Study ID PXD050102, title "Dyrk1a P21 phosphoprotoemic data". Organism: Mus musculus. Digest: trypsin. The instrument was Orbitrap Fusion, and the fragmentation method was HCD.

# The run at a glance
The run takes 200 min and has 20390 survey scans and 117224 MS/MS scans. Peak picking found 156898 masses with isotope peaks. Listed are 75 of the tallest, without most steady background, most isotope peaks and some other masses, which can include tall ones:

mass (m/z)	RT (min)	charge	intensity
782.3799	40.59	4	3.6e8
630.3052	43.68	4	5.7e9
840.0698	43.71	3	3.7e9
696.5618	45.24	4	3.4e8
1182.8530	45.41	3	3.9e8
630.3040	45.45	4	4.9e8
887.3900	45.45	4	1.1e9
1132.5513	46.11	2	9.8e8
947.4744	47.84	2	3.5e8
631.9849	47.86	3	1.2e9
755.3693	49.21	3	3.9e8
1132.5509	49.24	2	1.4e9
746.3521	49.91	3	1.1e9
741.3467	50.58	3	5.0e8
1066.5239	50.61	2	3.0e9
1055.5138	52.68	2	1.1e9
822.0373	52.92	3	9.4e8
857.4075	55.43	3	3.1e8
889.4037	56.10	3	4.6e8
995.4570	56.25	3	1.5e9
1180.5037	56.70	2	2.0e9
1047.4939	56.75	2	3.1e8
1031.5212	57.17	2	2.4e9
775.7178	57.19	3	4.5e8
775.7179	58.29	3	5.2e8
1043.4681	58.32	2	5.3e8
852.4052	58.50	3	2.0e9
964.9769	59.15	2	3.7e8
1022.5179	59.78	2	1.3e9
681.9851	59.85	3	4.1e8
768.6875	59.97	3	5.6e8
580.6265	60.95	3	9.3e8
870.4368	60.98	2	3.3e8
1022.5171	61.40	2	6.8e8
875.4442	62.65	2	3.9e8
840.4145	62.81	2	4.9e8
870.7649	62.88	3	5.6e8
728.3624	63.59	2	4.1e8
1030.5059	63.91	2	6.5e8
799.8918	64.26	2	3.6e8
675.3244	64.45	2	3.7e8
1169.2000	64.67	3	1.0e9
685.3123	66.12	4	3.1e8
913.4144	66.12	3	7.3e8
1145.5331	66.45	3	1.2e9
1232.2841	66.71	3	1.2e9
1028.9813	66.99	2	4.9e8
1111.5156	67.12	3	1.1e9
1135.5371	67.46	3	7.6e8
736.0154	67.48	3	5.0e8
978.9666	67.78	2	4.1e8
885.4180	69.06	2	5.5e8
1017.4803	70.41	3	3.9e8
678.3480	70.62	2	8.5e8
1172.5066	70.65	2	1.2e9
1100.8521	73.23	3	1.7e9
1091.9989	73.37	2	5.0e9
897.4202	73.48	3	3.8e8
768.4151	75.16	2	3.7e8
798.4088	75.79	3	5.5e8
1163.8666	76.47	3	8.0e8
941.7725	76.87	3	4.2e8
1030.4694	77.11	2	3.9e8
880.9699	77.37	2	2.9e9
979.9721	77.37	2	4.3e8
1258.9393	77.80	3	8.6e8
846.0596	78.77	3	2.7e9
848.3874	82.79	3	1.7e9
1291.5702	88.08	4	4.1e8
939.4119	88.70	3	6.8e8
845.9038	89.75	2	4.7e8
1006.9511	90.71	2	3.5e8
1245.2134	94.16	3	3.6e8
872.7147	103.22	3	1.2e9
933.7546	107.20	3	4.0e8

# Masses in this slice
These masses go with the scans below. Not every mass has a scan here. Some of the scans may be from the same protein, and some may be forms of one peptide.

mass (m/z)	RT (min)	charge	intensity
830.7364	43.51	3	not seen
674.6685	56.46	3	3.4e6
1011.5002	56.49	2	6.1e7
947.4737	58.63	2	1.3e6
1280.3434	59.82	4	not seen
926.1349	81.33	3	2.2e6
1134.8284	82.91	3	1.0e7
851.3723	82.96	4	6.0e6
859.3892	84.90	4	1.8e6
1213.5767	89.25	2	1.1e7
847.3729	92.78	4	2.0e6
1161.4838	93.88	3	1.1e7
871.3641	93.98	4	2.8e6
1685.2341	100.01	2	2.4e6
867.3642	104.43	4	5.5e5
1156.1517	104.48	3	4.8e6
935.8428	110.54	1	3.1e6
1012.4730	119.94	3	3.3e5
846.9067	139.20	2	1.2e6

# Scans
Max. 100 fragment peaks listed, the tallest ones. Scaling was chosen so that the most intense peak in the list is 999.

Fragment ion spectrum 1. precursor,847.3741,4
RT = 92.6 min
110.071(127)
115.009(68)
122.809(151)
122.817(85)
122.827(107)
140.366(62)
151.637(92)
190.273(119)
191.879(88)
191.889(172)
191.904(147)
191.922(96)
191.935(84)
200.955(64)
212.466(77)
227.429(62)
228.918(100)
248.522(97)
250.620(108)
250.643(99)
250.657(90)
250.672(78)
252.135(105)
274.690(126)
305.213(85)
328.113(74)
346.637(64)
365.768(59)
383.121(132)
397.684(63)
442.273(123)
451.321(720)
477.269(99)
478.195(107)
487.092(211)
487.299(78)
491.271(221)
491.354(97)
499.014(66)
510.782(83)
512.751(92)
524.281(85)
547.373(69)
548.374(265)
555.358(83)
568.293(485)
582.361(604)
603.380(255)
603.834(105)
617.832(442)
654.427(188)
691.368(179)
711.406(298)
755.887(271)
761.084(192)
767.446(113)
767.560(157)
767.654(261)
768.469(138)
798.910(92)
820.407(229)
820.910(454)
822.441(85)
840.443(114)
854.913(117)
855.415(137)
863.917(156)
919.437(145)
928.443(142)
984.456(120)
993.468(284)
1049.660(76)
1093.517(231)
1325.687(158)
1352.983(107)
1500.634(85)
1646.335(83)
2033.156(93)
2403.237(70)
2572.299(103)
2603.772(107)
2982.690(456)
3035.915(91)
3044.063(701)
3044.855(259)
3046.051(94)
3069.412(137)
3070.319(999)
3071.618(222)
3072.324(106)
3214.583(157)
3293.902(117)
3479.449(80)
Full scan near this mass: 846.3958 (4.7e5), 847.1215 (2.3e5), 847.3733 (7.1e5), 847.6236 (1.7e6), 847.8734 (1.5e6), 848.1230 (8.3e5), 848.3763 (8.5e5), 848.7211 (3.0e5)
Annotation:
110.071	immonium H
305.213	intact tag
442.273	b1+
451.321	y1+
510.782	b6++
512.751	y6-H3PO4++
555.358	b2+
568.293	b7++
582.361	y2+
617.832	b8++
654.427	b3+
691.368	b9++
711.406	y3+
755.887	b10++
768.469	b4+
820.407	b11++
822.441	y4-H2O+
840.443	y4+
854.913	b12-H2O++
855.415	b12-NH3++
863.917	b12++
919.437	b13-H2O++
928.443	b13++
984.456	b14-NH3++
Possible identities:
1. [TMTpro]-HIVNHDDVFEESEELS[Phospho]S[Phospho]DEEMK[TMTpro] 80%
2. [TMTpro]-HIVNHDDVFEES[Phospho]EELSS[Phospho]DEEMK[TMTpro] 10%

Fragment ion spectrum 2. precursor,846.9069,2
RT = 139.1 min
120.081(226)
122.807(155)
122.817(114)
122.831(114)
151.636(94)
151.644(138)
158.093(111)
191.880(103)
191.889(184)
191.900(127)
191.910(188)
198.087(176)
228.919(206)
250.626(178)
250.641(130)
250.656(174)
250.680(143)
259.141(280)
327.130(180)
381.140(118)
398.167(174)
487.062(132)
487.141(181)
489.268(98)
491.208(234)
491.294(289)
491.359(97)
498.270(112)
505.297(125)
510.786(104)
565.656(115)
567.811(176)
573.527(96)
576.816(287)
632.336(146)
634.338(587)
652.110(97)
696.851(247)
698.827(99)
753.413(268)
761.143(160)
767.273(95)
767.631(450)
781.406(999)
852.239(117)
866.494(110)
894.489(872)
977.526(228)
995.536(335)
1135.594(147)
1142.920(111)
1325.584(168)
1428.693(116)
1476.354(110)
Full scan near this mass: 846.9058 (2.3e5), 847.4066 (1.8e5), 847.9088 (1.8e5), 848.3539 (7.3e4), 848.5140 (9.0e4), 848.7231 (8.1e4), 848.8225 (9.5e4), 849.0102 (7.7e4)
Annotation:
120.081	immonium F
505.297	b2+
634.338	b3+
753.413	a4+
781.406	b4+
866.494	a5+
894.489	b5+
977.526	b6-H2O+
995.536	b6+
1135.594	b8-H3PO4+
Possible identities:
1. [TMTpro]-AEEFLTAS[Phospho]QEAL 99%

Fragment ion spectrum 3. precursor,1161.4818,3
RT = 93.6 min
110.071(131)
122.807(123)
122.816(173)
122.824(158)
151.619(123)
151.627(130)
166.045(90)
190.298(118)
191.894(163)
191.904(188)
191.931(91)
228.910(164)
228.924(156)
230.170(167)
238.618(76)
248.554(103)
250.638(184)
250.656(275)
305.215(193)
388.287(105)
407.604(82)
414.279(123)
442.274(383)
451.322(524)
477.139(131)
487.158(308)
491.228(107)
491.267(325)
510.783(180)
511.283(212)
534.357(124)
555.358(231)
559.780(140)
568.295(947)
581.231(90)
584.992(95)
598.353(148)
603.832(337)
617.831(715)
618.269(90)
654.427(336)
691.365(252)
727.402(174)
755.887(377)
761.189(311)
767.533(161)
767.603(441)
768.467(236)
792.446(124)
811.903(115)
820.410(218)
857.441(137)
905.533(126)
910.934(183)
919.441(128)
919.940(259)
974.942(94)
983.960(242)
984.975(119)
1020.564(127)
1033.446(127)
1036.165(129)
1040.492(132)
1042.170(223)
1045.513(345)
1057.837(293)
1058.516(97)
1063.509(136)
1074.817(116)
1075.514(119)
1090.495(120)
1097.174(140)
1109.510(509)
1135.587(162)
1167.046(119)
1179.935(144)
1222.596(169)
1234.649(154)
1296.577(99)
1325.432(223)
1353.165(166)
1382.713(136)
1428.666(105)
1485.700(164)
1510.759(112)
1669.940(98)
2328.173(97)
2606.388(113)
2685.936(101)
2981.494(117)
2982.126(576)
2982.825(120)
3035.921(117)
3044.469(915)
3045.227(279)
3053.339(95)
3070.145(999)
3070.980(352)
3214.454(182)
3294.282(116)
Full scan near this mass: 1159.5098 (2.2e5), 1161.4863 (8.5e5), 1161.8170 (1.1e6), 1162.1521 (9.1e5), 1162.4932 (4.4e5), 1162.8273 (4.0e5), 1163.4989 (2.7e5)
Annotation:
110.071	immonium H
305.215	intact tag
414.279	a1+
442.274	b1+
451.322	y1+
510.783	b6++
511.283	b6++ iso1
534.357	y2-CH4SO+
555.358	b2+
559.780	b7-NH3++
568.295	b7++
598.353	y2+
617.831	b8++
654.427	b3+
691.365	b9++
727.402	y3+
755.887	b10++
768.467	b4+
792.446	y4-CH4SO+
811.903	b11-NH3++
820.410	b11++
905.533	b5+
919.441	b13-H3PO4++
919.940	b13-H3PO4++ iso1
983.960	b14-H3PO4++
1020.564	b6+
1040.492	y6-H3PO4+
1135.587	b7+
1234.649	b8+
1510.759	b10+
Possible identities:
1. [TMTpro]-HIVNHDDVFEES[Phospho]EELS[Phospho]S[Phospho]DEEM[Oxidation]K[TMTpro] 95%

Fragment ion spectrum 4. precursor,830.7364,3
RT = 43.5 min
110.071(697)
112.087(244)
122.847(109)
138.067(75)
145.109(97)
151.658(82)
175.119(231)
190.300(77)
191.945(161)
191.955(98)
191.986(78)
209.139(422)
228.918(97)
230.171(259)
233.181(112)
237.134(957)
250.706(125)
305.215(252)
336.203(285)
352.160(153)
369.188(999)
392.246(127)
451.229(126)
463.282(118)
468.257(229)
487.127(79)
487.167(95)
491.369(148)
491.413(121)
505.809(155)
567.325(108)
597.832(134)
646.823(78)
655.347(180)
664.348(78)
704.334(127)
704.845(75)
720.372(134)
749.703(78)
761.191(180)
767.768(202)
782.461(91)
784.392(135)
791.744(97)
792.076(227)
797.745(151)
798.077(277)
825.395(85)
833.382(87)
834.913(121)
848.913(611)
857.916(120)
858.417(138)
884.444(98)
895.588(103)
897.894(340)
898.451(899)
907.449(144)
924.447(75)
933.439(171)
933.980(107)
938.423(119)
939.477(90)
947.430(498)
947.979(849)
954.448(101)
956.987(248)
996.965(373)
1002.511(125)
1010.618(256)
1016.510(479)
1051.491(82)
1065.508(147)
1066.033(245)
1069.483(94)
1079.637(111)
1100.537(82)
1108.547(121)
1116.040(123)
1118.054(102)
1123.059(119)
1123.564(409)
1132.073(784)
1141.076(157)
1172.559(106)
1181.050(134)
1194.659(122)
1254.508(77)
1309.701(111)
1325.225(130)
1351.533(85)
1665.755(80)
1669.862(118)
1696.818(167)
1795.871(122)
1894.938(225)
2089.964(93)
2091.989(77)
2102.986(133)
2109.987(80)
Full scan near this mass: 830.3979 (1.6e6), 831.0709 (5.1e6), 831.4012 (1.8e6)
Annotation: no ion series assigned
Possible identities: no confident match

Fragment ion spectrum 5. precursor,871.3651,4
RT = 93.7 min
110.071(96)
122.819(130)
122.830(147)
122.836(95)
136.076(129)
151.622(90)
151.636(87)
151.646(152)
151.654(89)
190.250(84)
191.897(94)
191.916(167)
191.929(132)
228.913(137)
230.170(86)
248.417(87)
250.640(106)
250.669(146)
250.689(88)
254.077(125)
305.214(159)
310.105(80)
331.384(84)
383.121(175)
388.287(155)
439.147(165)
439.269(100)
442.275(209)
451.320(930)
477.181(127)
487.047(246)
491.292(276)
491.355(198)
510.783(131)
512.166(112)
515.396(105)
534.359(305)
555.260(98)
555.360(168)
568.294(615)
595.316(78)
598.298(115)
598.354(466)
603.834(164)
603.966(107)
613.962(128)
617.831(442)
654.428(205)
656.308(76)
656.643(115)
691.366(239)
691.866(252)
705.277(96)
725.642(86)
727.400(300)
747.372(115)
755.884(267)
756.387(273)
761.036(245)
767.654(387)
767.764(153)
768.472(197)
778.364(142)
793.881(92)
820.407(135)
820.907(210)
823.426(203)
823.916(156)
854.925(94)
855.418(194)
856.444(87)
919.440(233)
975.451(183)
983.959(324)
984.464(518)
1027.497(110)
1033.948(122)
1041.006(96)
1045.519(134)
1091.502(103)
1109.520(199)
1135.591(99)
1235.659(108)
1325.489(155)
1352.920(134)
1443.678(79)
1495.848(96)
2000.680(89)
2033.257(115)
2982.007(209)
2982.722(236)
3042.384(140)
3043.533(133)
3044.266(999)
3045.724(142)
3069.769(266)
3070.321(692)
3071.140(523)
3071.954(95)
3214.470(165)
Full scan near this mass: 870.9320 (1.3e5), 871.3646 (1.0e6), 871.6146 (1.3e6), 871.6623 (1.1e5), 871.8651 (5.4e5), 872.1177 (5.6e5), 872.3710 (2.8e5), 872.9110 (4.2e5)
The same neutral mass as scan 3, at another charge and at about the same time. The peaks in common include that scan's b7++, b8++, b9++, b10++, b11++, y1+, y2+ and y3+.
Annotation:
110.071	immonium H
305.214	intact tag
442.275	b1+
451.320	y1+
510.783	b6++
534.359	y2-CH4SO+
555.360	b2+
568.294	b7++
598.354	y2+
617.831	b8++
654.428	b3+
691.366	b9++
691.866	b9++ iso1
727.400	y3+
747.372	b10-NH3++
755.884	b10++
756.387	b10++ iso1
768.472	b4+
820.407	b11++
820.907	b11++ iso1
854.925	b12-H3PO4++
856.444	y4+
919.440	b13-H3PO4++
983.959	b14-H3PO4++
984.464	b14-H3PO4++ iso1
1135.591	b7+
Possible identities:
1. [TMTpro]-HIVNHDDVFEES[Phospho]EELS[Phospho]S[Phospho]DEEM[Oxidation]K[TMTpro] 99%

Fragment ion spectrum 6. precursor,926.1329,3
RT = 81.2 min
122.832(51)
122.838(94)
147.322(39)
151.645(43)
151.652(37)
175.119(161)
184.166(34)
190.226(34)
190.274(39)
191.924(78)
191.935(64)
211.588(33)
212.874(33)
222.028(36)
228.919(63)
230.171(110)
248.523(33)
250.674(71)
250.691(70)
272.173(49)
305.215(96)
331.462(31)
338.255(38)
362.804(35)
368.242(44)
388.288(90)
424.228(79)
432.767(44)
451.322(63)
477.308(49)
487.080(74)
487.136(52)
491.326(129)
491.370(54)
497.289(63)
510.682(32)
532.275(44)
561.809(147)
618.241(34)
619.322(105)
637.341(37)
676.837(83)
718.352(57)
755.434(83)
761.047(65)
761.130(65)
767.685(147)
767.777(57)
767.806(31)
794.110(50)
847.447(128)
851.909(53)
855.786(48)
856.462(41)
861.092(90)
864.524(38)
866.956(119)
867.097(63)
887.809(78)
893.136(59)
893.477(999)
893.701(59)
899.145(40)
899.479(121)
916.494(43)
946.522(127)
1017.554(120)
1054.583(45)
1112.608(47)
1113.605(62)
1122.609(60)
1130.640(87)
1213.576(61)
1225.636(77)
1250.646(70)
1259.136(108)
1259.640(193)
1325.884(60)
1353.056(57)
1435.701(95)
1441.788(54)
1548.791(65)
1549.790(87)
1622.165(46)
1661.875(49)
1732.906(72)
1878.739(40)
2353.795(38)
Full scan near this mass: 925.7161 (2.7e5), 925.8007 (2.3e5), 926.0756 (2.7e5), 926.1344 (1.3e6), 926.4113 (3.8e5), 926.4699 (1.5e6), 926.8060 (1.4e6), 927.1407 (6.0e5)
Annotation:
175.119	y1+
305.215	intact tag
368.242	y3++
424.228	b5++
432.767	y4++
497.289	y5++
561.809	y6++
619.322	y7++
676.837	y8++
718.352	y9-H3PO4++
847.447	b5+
864.524	y4+
866.956	y12-H3PO4++
893.477	prec-H3PO4+++
916.494	y13-H3PO4++
946.522	b6+
1017.554	b7+
1113.605	b8-NH3+
1122.609	y6+
1130.640	b8+
1435.701	y9-H3PO4+
1441.788	b11-H3PO4+
1548.791	y10-H3PO4+
1549.790	y10-H3PO4+ iso1
1661.875	y11-H3PO4+
1732.906	y12-H3PO4+
Possible identities:
1. [Acetyl]-AADDK[TMTpro]VAILT[Phospho]DDEEEQK[TMTpro]R 99%

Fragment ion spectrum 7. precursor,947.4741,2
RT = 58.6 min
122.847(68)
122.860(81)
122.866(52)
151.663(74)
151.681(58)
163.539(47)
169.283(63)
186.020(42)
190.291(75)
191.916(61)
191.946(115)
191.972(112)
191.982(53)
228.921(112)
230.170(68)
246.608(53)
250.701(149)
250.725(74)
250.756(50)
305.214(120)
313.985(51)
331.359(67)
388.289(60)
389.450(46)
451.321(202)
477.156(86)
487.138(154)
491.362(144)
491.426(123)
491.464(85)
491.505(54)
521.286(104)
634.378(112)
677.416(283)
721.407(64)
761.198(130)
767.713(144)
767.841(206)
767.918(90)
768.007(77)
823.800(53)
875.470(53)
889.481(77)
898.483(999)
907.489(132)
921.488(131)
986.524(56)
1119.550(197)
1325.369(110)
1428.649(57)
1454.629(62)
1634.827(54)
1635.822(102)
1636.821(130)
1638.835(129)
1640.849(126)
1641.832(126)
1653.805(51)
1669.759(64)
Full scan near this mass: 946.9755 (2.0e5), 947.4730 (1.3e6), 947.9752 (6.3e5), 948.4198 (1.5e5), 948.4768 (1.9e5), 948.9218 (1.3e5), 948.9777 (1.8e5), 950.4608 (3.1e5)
Annotation:
305.214	intact tag
451.321	y1+
521.286	b2+
634.378	b3+
677.416	y3+
721.407	b4+
898.483	prec-H3PO4++
921.488	b6+
1119.550	b8-H3PO4+
Possible identities:
1. [TMTpro]-SELSAEES[Phospho]PEK[TMTpro] 99%

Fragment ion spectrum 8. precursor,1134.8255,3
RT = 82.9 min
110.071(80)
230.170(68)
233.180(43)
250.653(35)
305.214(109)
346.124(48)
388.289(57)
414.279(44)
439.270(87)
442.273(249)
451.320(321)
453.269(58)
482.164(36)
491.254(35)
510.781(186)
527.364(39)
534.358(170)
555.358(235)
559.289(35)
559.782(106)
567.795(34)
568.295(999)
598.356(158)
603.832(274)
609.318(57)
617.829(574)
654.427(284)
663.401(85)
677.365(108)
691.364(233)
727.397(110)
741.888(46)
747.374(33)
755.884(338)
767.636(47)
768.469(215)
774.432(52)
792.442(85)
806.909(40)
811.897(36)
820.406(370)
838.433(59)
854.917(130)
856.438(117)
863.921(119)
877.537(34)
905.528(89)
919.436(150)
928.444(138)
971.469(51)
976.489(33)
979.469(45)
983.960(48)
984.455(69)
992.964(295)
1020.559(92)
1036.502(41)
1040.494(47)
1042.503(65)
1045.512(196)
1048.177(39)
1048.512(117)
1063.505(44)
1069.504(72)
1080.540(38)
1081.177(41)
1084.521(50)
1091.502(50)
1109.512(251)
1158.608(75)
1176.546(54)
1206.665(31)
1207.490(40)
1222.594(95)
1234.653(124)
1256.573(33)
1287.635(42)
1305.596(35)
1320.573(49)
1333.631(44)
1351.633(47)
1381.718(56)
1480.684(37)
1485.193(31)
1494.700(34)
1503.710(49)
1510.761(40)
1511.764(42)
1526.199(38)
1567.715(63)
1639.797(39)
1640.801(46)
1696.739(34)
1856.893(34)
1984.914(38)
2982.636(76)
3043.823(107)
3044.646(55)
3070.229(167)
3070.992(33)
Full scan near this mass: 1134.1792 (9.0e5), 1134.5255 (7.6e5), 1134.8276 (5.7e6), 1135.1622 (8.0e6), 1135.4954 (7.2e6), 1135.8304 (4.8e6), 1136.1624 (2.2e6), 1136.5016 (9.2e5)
Compared with scan 3, the neutral mass is about 79.97 Da lighter. Shared peaks include that scan's b8++, b9++, b10+, b10++, b11++, y1+, y2+ and y3+.
Annotation:
110.071	immonium H
305.214	intact tag
346.124	int EES
414.279	a1+
442.273	b1+
451.320	y1+
453.269	b5++
482.164	int NHDD
510.781	b6++
527.364	a2+
534.358	y2-CH4SO+
555.358	b2+
559.289	b7-H2O++
559.782	b7-NH3++
568.295	b7++
598.356	y2+
609.318	b8-NH3++
617.829	b8++
654.427	b3+
663.401	y3-CH4SO+
691.364	b9++
727.397	y3+
747.374	b10-NH3++
755.884	b10++
768.469	b4+
792.442	y4-CH4SO+
811.897	b11-NH3++
820.406	b11++
838.433	y4-H2O+
854.917	b12-H2O++
856.438	y4+
863.921	b12++
877.537	a5+
905.528	b5+
919.436	b13-H2O++
928.444	b13++
971.469	y5+
983.960	b14-H2O++
984.455	b14-NH3++
992.964	b14++
1020.559	b6+
1040.494	y6-H3PO4+
1207.490	y7-H3PO4+
1234.653	b8+
1320.573	y8-H3PO4+
1381.718	b9+
1510.761	b10+
1511.764	b10+ iso1
1639.797	b11+
1640.801	b11+ iso1
1984.914	b14+
Possible identities:
1. [TMTpro]-HIVNHDDVFEESEELS[Phospho]S[Phospho]DEEM[Oxidation]K[TMTpro] 99%

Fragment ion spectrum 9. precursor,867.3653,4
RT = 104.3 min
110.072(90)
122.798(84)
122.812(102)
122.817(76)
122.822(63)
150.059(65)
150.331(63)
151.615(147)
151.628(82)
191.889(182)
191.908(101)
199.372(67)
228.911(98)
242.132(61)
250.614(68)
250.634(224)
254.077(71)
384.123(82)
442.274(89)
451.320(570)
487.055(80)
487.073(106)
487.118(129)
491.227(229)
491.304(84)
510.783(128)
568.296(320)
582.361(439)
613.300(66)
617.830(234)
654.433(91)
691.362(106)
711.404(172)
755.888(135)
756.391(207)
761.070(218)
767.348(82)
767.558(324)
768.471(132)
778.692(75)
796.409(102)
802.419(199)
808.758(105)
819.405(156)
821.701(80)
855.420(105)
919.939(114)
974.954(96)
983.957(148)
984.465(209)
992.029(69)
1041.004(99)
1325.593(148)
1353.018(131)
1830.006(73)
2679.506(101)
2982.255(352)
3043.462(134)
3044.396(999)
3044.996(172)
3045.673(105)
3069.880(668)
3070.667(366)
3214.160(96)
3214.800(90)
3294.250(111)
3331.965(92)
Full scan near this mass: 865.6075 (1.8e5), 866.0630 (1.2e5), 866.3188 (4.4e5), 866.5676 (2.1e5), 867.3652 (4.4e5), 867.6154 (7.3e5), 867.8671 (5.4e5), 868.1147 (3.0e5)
Against scan 3, this peptide measures about 15.99 Da lighter. The peaks in common include that scan's b3+, b4+, b6++, b7++, b8++, b9++, b10++ and y1+. Shifted by that mass: that scan's y2+ to 582.361, y3+ to 711.404.
Annotation:
110.072	immonium H
442.274	b1+
451.320	y1+
510.783	b6++
568.296	b7++
582.361	y2+
617.830	b8++
654.433	b3+
691.362	b9++
711.404	y3+
755.888	b10++
756.391	b10++ iso1
768.471	b4+
983.957	b14-H3PO4++
984.465	b14-H3PO4++ iso1
Possible identities:
1. [TMTpro]-HIVNHDDVFEES[Phospho]EELS[Phospho]S[Phospho]DEEMK[TMTpro] 95%

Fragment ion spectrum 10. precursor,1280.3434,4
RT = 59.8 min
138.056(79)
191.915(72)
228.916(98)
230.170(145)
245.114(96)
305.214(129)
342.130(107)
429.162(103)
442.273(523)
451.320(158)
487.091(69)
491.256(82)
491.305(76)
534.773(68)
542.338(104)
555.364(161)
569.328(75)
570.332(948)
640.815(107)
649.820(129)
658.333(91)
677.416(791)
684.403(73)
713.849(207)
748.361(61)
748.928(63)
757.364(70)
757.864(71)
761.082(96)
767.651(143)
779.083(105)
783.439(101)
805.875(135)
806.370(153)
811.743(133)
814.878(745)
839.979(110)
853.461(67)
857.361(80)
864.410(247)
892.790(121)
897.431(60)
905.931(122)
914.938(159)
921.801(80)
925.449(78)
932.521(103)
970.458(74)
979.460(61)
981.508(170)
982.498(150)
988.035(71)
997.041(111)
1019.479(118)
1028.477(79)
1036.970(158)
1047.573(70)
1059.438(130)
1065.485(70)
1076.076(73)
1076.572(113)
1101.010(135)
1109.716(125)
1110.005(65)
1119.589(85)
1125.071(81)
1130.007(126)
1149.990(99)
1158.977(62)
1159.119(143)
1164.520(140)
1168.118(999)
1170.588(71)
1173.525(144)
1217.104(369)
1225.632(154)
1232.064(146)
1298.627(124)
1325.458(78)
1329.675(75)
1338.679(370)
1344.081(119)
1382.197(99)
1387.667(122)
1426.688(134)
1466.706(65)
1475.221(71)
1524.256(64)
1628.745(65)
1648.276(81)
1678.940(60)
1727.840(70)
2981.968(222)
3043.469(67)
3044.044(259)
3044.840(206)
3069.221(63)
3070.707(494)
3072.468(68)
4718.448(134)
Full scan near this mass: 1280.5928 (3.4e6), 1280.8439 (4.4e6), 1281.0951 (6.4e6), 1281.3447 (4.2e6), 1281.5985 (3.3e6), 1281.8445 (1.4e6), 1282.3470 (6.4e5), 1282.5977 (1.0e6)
Annotation:
305.214	intact tag
342.130	int PED
429.162	int SPED
442.273	b1+
451.320	y1+
491.256	b6++
534.773	b7++
542.338	a2+
555.364	y4++
570.332	b2+
640.815	b9-NH3++
677.416	y3+
684.403	y6++
748.361	b11-NH3++
748.928	y7++
783.439	y8-H3PO4++
805.875	b12-NH3++
806.370	b12-NH3++ iso1
811.743	y16+++
839.979	y9-H3PO4++
905.931	b14-NH3++
925.449	y19+++
932.521	y11-H3PO4++
970.458	b15-NH3++
981.508	b6+
997.041	y12-H3PO4++
1047.573	y13-H3PO4++
1076.076	y14-H3PO4++
1076.572	y14-H3PO4++ iso1
1109.716	y4+
1119.589	y15-H3PO4++
1125.071	y14++
1168.118	y16-H3PO4++
1217.104	y16++
1225.632	y17-H3PO4++
1338.679	y19-H3PO4++
1382.197	y20-H3PO4++
1387.667	y19++
1475.221	y22-H3PO4++
1678.940	y9-H3PO4+
Possible identities:
1. [TMTpro]-HQPGQESTQQSDVTEDGESPEDPSGTEGQLS[Phospho]EEEK[TMTpro]PEK[TMTpro] 99%

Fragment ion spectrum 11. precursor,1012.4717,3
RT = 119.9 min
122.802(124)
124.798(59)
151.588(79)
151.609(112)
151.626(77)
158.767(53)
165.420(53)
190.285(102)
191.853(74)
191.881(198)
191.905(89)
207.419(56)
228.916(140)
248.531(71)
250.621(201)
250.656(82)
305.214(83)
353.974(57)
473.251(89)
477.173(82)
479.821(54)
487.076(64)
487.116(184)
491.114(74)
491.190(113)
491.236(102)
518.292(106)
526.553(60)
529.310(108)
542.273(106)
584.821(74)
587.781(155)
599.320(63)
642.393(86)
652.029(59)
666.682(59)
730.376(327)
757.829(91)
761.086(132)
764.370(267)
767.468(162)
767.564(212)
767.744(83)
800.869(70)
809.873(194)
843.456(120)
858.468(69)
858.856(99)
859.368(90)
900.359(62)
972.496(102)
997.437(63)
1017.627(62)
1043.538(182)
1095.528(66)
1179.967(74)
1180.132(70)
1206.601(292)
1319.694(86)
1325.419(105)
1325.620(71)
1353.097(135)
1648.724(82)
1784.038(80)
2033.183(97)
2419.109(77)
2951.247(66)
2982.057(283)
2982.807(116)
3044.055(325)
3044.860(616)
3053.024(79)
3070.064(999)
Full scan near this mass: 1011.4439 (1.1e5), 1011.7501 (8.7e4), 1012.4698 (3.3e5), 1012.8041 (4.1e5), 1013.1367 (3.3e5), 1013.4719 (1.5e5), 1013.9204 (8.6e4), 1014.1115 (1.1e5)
Annotation:
305.214	intact tag
473.251	b6++
518.292	y4+
529.310	b2+
587.781	b8-H3PO4++
642.393	b3+
730.376	y6+
757.829	b10++
809.873	b12-H3PO4++
843.456	y7+
858.468	b5+
858.856	b12++
972.496	y8+
1043.538	y9+
1206.601	y10+
1319.694	y11+
1325.620	b21-H3PO4++
Possible identities:
1. [TMTpro]-SHLSESC[Carbamidomethyl]S[Phospho]IESDIYAEIPDETLR 90%
2. [TMTpro]-SHLSES[Phospho]C[Carbamidomethyl]SIESDIYAEIPDETLR 5%

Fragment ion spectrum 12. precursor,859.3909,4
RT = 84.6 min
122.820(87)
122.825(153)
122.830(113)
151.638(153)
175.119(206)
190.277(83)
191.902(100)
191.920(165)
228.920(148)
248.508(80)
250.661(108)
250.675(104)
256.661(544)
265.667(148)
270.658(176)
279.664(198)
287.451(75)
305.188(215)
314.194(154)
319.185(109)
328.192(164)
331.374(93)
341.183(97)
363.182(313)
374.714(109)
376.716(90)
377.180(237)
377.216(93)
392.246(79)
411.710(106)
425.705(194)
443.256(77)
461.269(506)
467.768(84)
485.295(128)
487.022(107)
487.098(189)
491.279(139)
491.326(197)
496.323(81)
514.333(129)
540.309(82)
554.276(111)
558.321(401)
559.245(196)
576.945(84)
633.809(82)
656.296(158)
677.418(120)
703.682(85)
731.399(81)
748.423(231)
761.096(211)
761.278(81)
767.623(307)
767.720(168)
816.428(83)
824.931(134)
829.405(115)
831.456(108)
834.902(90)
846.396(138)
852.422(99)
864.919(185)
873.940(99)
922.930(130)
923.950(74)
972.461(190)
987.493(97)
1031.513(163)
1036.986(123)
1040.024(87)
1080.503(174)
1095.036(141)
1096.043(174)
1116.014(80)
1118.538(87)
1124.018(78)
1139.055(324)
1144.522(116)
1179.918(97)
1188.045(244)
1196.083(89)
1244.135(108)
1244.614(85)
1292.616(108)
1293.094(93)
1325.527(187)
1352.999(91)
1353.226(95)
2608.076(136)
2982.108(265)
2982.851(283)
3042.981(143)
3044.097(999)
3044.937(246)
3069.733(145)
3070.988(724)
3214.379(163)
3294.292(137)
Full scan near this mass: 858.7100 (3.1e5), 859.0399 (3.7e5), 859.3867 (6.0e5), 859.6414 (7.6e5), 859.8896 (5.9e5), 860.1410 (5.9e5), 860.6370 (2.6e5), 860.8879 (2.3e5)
Annotation:
175.119	y1+
314.194	y2-NH3+
374.714	y7-H3PO4++
392.246	b1+
461.269	b2-H3PO4+
485.295	y4+
558.321	b3-H3PO4+
559.245	b2+
656.296	b3+
748.423	y7-H3PO4+
834.902	prec-H3PO4++++
846.396	y7+
864.919	y16-H3PO4++
1292.616	y25-H3PO4++
Possible identities:
1. [TMTpro]-SS[Phospho]PPPLSGASEVDAGELGSERT[Phospho]PPS[Phospho]PGRR 75%
2. [TMTpro]-SS[Phospho]PPPLSGASEVDAGELGS[Phospho]ERTPPS[Phospho]PGRR 5%
3. anything else 20%

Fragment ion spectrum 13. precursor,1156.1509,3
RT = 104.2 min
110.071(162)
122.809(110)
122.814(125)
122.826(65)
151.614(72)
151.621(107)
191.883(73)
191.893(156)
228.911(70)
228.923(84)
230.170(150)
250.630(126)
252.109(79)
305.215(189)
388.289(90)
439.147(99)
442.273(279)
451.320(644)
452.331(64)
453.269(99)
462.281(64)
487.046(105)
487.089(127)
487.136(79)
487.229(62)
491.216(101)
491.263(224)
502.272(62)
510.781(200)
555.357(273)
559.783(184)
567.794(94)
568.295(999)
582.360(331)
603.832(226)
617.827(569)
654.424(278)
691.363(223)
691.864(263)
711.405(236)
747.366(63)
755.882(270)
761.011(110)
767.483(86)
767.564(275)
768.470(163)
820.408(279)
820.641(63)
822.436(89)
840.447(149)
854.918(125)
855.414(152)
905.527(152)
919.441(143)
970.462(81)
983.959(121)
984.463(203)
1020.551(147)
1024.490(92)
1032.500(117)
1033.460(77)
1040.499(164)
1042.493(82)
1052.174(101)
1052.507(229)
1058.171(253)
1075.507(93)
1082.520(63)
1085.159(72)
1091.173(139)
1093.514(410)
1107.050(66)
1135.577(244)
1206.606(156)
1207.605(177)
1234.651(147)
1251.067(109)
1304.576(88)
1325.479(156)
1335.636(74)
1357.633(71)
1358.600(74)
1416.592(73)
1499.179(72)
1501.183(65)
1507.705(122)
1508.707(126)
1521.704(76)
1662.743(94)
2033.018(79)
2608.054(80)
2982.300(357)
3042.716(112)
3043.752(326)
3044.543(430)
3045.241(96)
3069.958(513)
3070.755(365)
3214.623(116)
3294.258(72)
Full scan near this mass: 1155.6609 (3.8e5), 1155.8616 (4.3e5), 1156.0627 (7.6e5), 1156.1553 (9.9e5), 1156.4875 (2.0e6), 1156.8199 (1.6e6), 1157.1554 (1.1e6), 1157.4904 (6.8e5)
The same neutral mass as scan 9, at another charge and at about the same time. Shared peaks include scan 9's b6++, b7++, b8++, b9++, b10++, y1+, y2+ and y3+.
Annotation:
110.071	immonium H
252.109	int NH
305.215	intact tag
442.273	b1+
451.320	y1+
453.269	b5++
491.216	int DVFE
502.272	b6-NH3++
510.781	b6++
555.357	b2+
559.783	b7-NH3++
568.295	b7++
582.360	y2+
617.827	b8++
654.424	b3+
691.363	b9++
691.864	b9++ iso1
711.405	y3+
747.366	b10-NH3++
755.882	b10++
768.470	b4+
820.408	b11++
822.436	y4-H2O+
840.447	y4+
854.918	b12-H3PO4++
855.414	b12-H3PO4++ iso1
905.527	b5+
919.441	b13-H3PO4++
983.959	b14-H3PO4++
984.463	b14-H3PO4++ iso1
1020.551	b6+
1024.490	y6-H3PO4+
1040.499	b15-H3PO4++
1135.577	b7+
1234.651	b8+
1304.576	y8-H3PO4+
Possible identities:
1. [TMTpro]-HIVNHDDVFEES[Phospho]EELS[Phospho]S[Phospho]DEEMK[TMTpro] 99%

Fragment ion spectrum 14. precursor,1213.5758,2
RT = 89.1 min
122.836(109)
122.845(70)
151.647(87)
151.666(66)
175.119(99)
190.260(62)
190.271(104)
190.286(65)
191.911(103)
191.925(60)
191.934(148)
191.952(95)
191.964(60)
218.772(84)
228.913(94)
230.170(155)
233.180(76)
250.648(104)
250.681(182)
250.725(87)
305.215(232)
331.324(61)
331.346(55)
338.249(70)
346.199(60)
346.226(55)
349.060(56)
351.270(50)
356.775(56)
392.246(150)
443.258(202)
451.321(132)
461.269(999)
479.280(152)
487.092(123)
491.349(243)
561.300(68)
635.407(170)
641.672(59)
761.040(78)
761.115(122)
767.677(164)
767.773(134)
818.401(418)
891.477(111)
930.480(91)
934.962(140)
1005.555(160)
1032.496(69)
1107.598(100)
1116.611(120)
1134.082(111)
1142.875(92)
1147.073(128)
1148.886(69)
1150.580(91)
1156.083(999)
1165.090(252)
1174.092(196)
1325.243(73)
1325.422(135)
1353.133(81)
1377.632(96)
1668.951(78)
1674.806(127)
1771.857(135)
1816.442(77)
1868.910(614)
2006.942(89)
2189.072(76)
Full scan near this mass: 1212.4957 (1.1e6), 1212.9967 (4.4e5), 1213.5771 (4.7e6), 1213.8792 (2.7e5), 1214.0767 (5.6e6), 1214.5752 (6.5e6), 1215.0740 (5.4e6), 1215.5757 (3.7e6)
Annotation:
175.119	y1+
305.215	intact tag
392.246	b1+
461.269	b2-H2O+
479.280	b2+
561.300	y5+
818.401	y8+
1032.496	y10+
Possible identities:
1. [TMTpro]-SSPPPLS[Phospho]GASEVDAGELGSER 50%
2. [TMTpro]-SS[Phospho]PPPLSGASEVDAGELGSER 25%
3. [TMTpro]-SSPPPLSGAS[Phospho]EVDAGELGSER 15%

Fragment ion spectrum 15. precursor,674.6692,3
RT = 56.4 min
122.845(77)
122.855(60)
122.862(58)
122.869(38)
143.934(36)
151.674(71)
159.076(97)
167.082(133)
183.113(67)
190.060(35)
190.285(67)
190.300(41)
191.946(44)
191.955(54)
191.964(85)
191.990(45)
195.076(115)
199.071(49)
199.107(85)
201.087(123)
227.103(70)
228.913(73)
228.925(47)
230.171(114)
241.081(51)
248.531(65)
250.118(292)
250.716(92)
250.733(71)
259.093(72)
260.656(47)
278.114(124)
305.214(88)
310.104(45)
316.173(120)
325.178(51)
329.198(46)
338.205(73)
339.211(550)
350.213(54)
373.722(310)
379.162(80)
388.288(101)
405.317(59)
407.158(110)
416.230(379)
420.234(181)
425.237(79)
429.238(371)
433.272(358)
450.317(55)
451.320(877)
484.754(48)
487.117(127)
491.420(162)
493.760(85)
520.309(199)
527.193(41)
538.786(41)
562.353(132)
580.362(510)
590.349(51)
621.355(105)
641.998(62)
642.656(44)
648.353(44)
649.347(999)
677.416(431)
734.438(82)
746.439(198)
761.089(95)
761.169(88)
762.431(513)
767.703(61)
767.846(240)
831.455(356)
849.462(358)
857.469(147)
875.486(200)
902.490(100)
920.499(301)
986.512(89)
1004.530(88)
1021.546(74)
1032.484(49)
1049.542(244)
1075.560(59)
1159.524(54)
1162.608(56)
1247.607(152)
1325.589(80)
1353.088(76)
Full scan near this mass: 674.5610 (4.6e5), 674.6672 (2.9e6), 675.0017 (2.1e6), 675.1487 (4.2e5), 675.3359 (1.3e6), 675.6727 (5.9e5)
Against scan 7, this peptide measures about 128.05 Da heavier. Recurring here: scan 7's y1+ and y3+. Moved by the same mass: scan 7's b2+ to 649.347 (b3+ here), b3+ to 762.431 (b4+ here), b4+ to 849.462 (b5+ here), b6+ to 1049.542 (b7+ here).
Annotation:
159.076	int SA
199.107	int PE-CO
201.087	int AE
227.103	int PE
241.081	int EE-H2O
259.093	int EE
305.214	intact tag
339.211	y3++
373.722	y4-H3PO4++
433.272	b1+
451.320	y1+
520.309	b2+
562.353	y2-H2O+
580.362	y2+
621.355	a3+
649.347	b3+
677.416	y3+
734.438	a4+
746.439	y4-H3PO4+
762.431	b4+
831.455	b5-H2O+
849.462	b5+
875.486	y5-H3PO4+
902.490	b6-H2O+
920.499	b6+
1004.530	y6-H3PO4+
1021.546	a7+
1049.542	b7+
1075.560	y7-H3PO4+
1247.607	b9-H3PO4+
Possible identities:
1. [TMTpro]-QSELSAEES[Phospho]PEK[TMTpro] 99%

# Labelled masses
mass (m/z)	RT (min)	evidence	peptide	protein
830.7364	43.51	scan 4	unassigned	-
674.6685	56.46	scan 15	[TMTpro]-QSELSAEES[Phospho]PEK[TMTpro]	Ccdc93
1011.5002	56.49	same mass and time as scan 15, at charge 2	[TMTpro]-QSELSAEES[Phospho]PEK[TMTpro]	Ccdc93
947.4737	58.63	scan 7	[TMTpro]-SELSAEES[Phospho]PEK[TMTpro]	Ccdc93
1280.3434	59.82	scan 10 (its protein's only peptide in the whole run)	[TMTpro]-HQPGQESTQQSDVTEDGESPEDPSGTEGQLS[Phospho]EEEK[TMTpro]PEK[TMTpro]	Bscl2 (rests on one peptide)
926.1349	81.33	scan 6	[Acetyl]-AADDK[TMTpro]VAILT[Phospho]DDEEEQK[TMTpro]R	Mfsd6
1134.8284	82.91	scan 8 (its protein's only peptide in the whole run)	[TMTpro]-HIVNHDDVFEESEELS[Phospho]S[Phospho]DEEM[Oxidation]K[TMTpro]	Erbin (rests on one peptide)
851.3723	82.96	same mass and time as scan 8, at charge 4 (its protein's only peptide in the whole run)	[TMTpro]-HIVNHDDVFEESEELS[Phospho]S[Phospho]DEEM[Oxidation]K[TMTpro]	Erbin (rests on one peptide)
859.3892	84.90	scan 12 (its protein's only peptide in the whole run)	[TMTpro]-SS[Phospho]PPPLSGASEVDAGELGSERT[Phospho]PPS[Phospho]PGRR (site uncertain)	Dpy19l1 (rests on one peptide)
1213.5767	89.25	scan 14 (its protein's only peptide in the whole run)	[TMTpro]-SSPPPLS[Phospho]GASEVDAGELGSER (site uncertain)	Dpy19l1 (rests on one peptide)
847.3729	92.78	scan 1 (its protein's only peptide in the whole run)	[TMTpro]-HIVNHDDVFEESEELS[Phospho]S[Phospho]DEEMK[TMTpro] (site uncertain)	Erbin (rests on one peptide)
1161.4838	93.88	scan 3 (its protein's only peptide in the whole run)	[TMTpro]-HIVNHDDVFEES[Phospho]EELS[Phospho]S[Phospho]DEEM[Oxidation]K[TMTpro]	Erbin (rests on one peptide)
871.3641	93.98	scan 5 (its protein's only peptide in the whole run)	[TMTpro]-HIVNHDDVFEES[Phospho]EELS[Phospho]S[Phospho]DEEM[Oxidation]K[TMTpro]	Erbin (rests on one peptide)
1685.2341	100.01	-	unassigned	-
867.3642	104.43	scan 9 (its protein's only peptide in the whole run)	[TMTpro]-HIVNHDDVFEES[Phospho]EELS[Phospho]S[Phospho]DEEMK[TMTpro]	Erbin (rests on one peptide)
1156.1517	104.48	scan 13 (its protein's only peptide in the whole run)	[TMTpro]-HIVNHDDVFEES[Phospho]EELS[Phospho]S[Phospho]DEEMK[TMTpro]	Erbin (rests on one peptide)
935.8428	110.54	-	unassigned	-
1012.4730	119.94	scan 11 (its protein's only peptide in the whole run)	[TMTpro]-SHLSESC[Carbamidomethyl]S[Phospho]IESDIYAEIPDETLR (site uncertain)	Ptk2b (rests on one peptide)
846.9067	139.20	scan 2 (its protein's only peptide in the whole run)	[TMTpro]-AEEFLTAS[Phospho]QEAL	Ppp2r5d (rests on one peptide)

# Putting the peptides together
- Scans 7 and 15: 2 peptides of Coiled-coil domain-containing protein 93 (Ccdc93, Q7TQK5). These scans cover residues 297-308 of its 629 residues.
- Scans 12 and 14: 2 peptides of Protein C-mannosyl-transferase DPY19L1 (Dpy19l1, A6X919). These scans cover residues 22-50 of its 746 residues.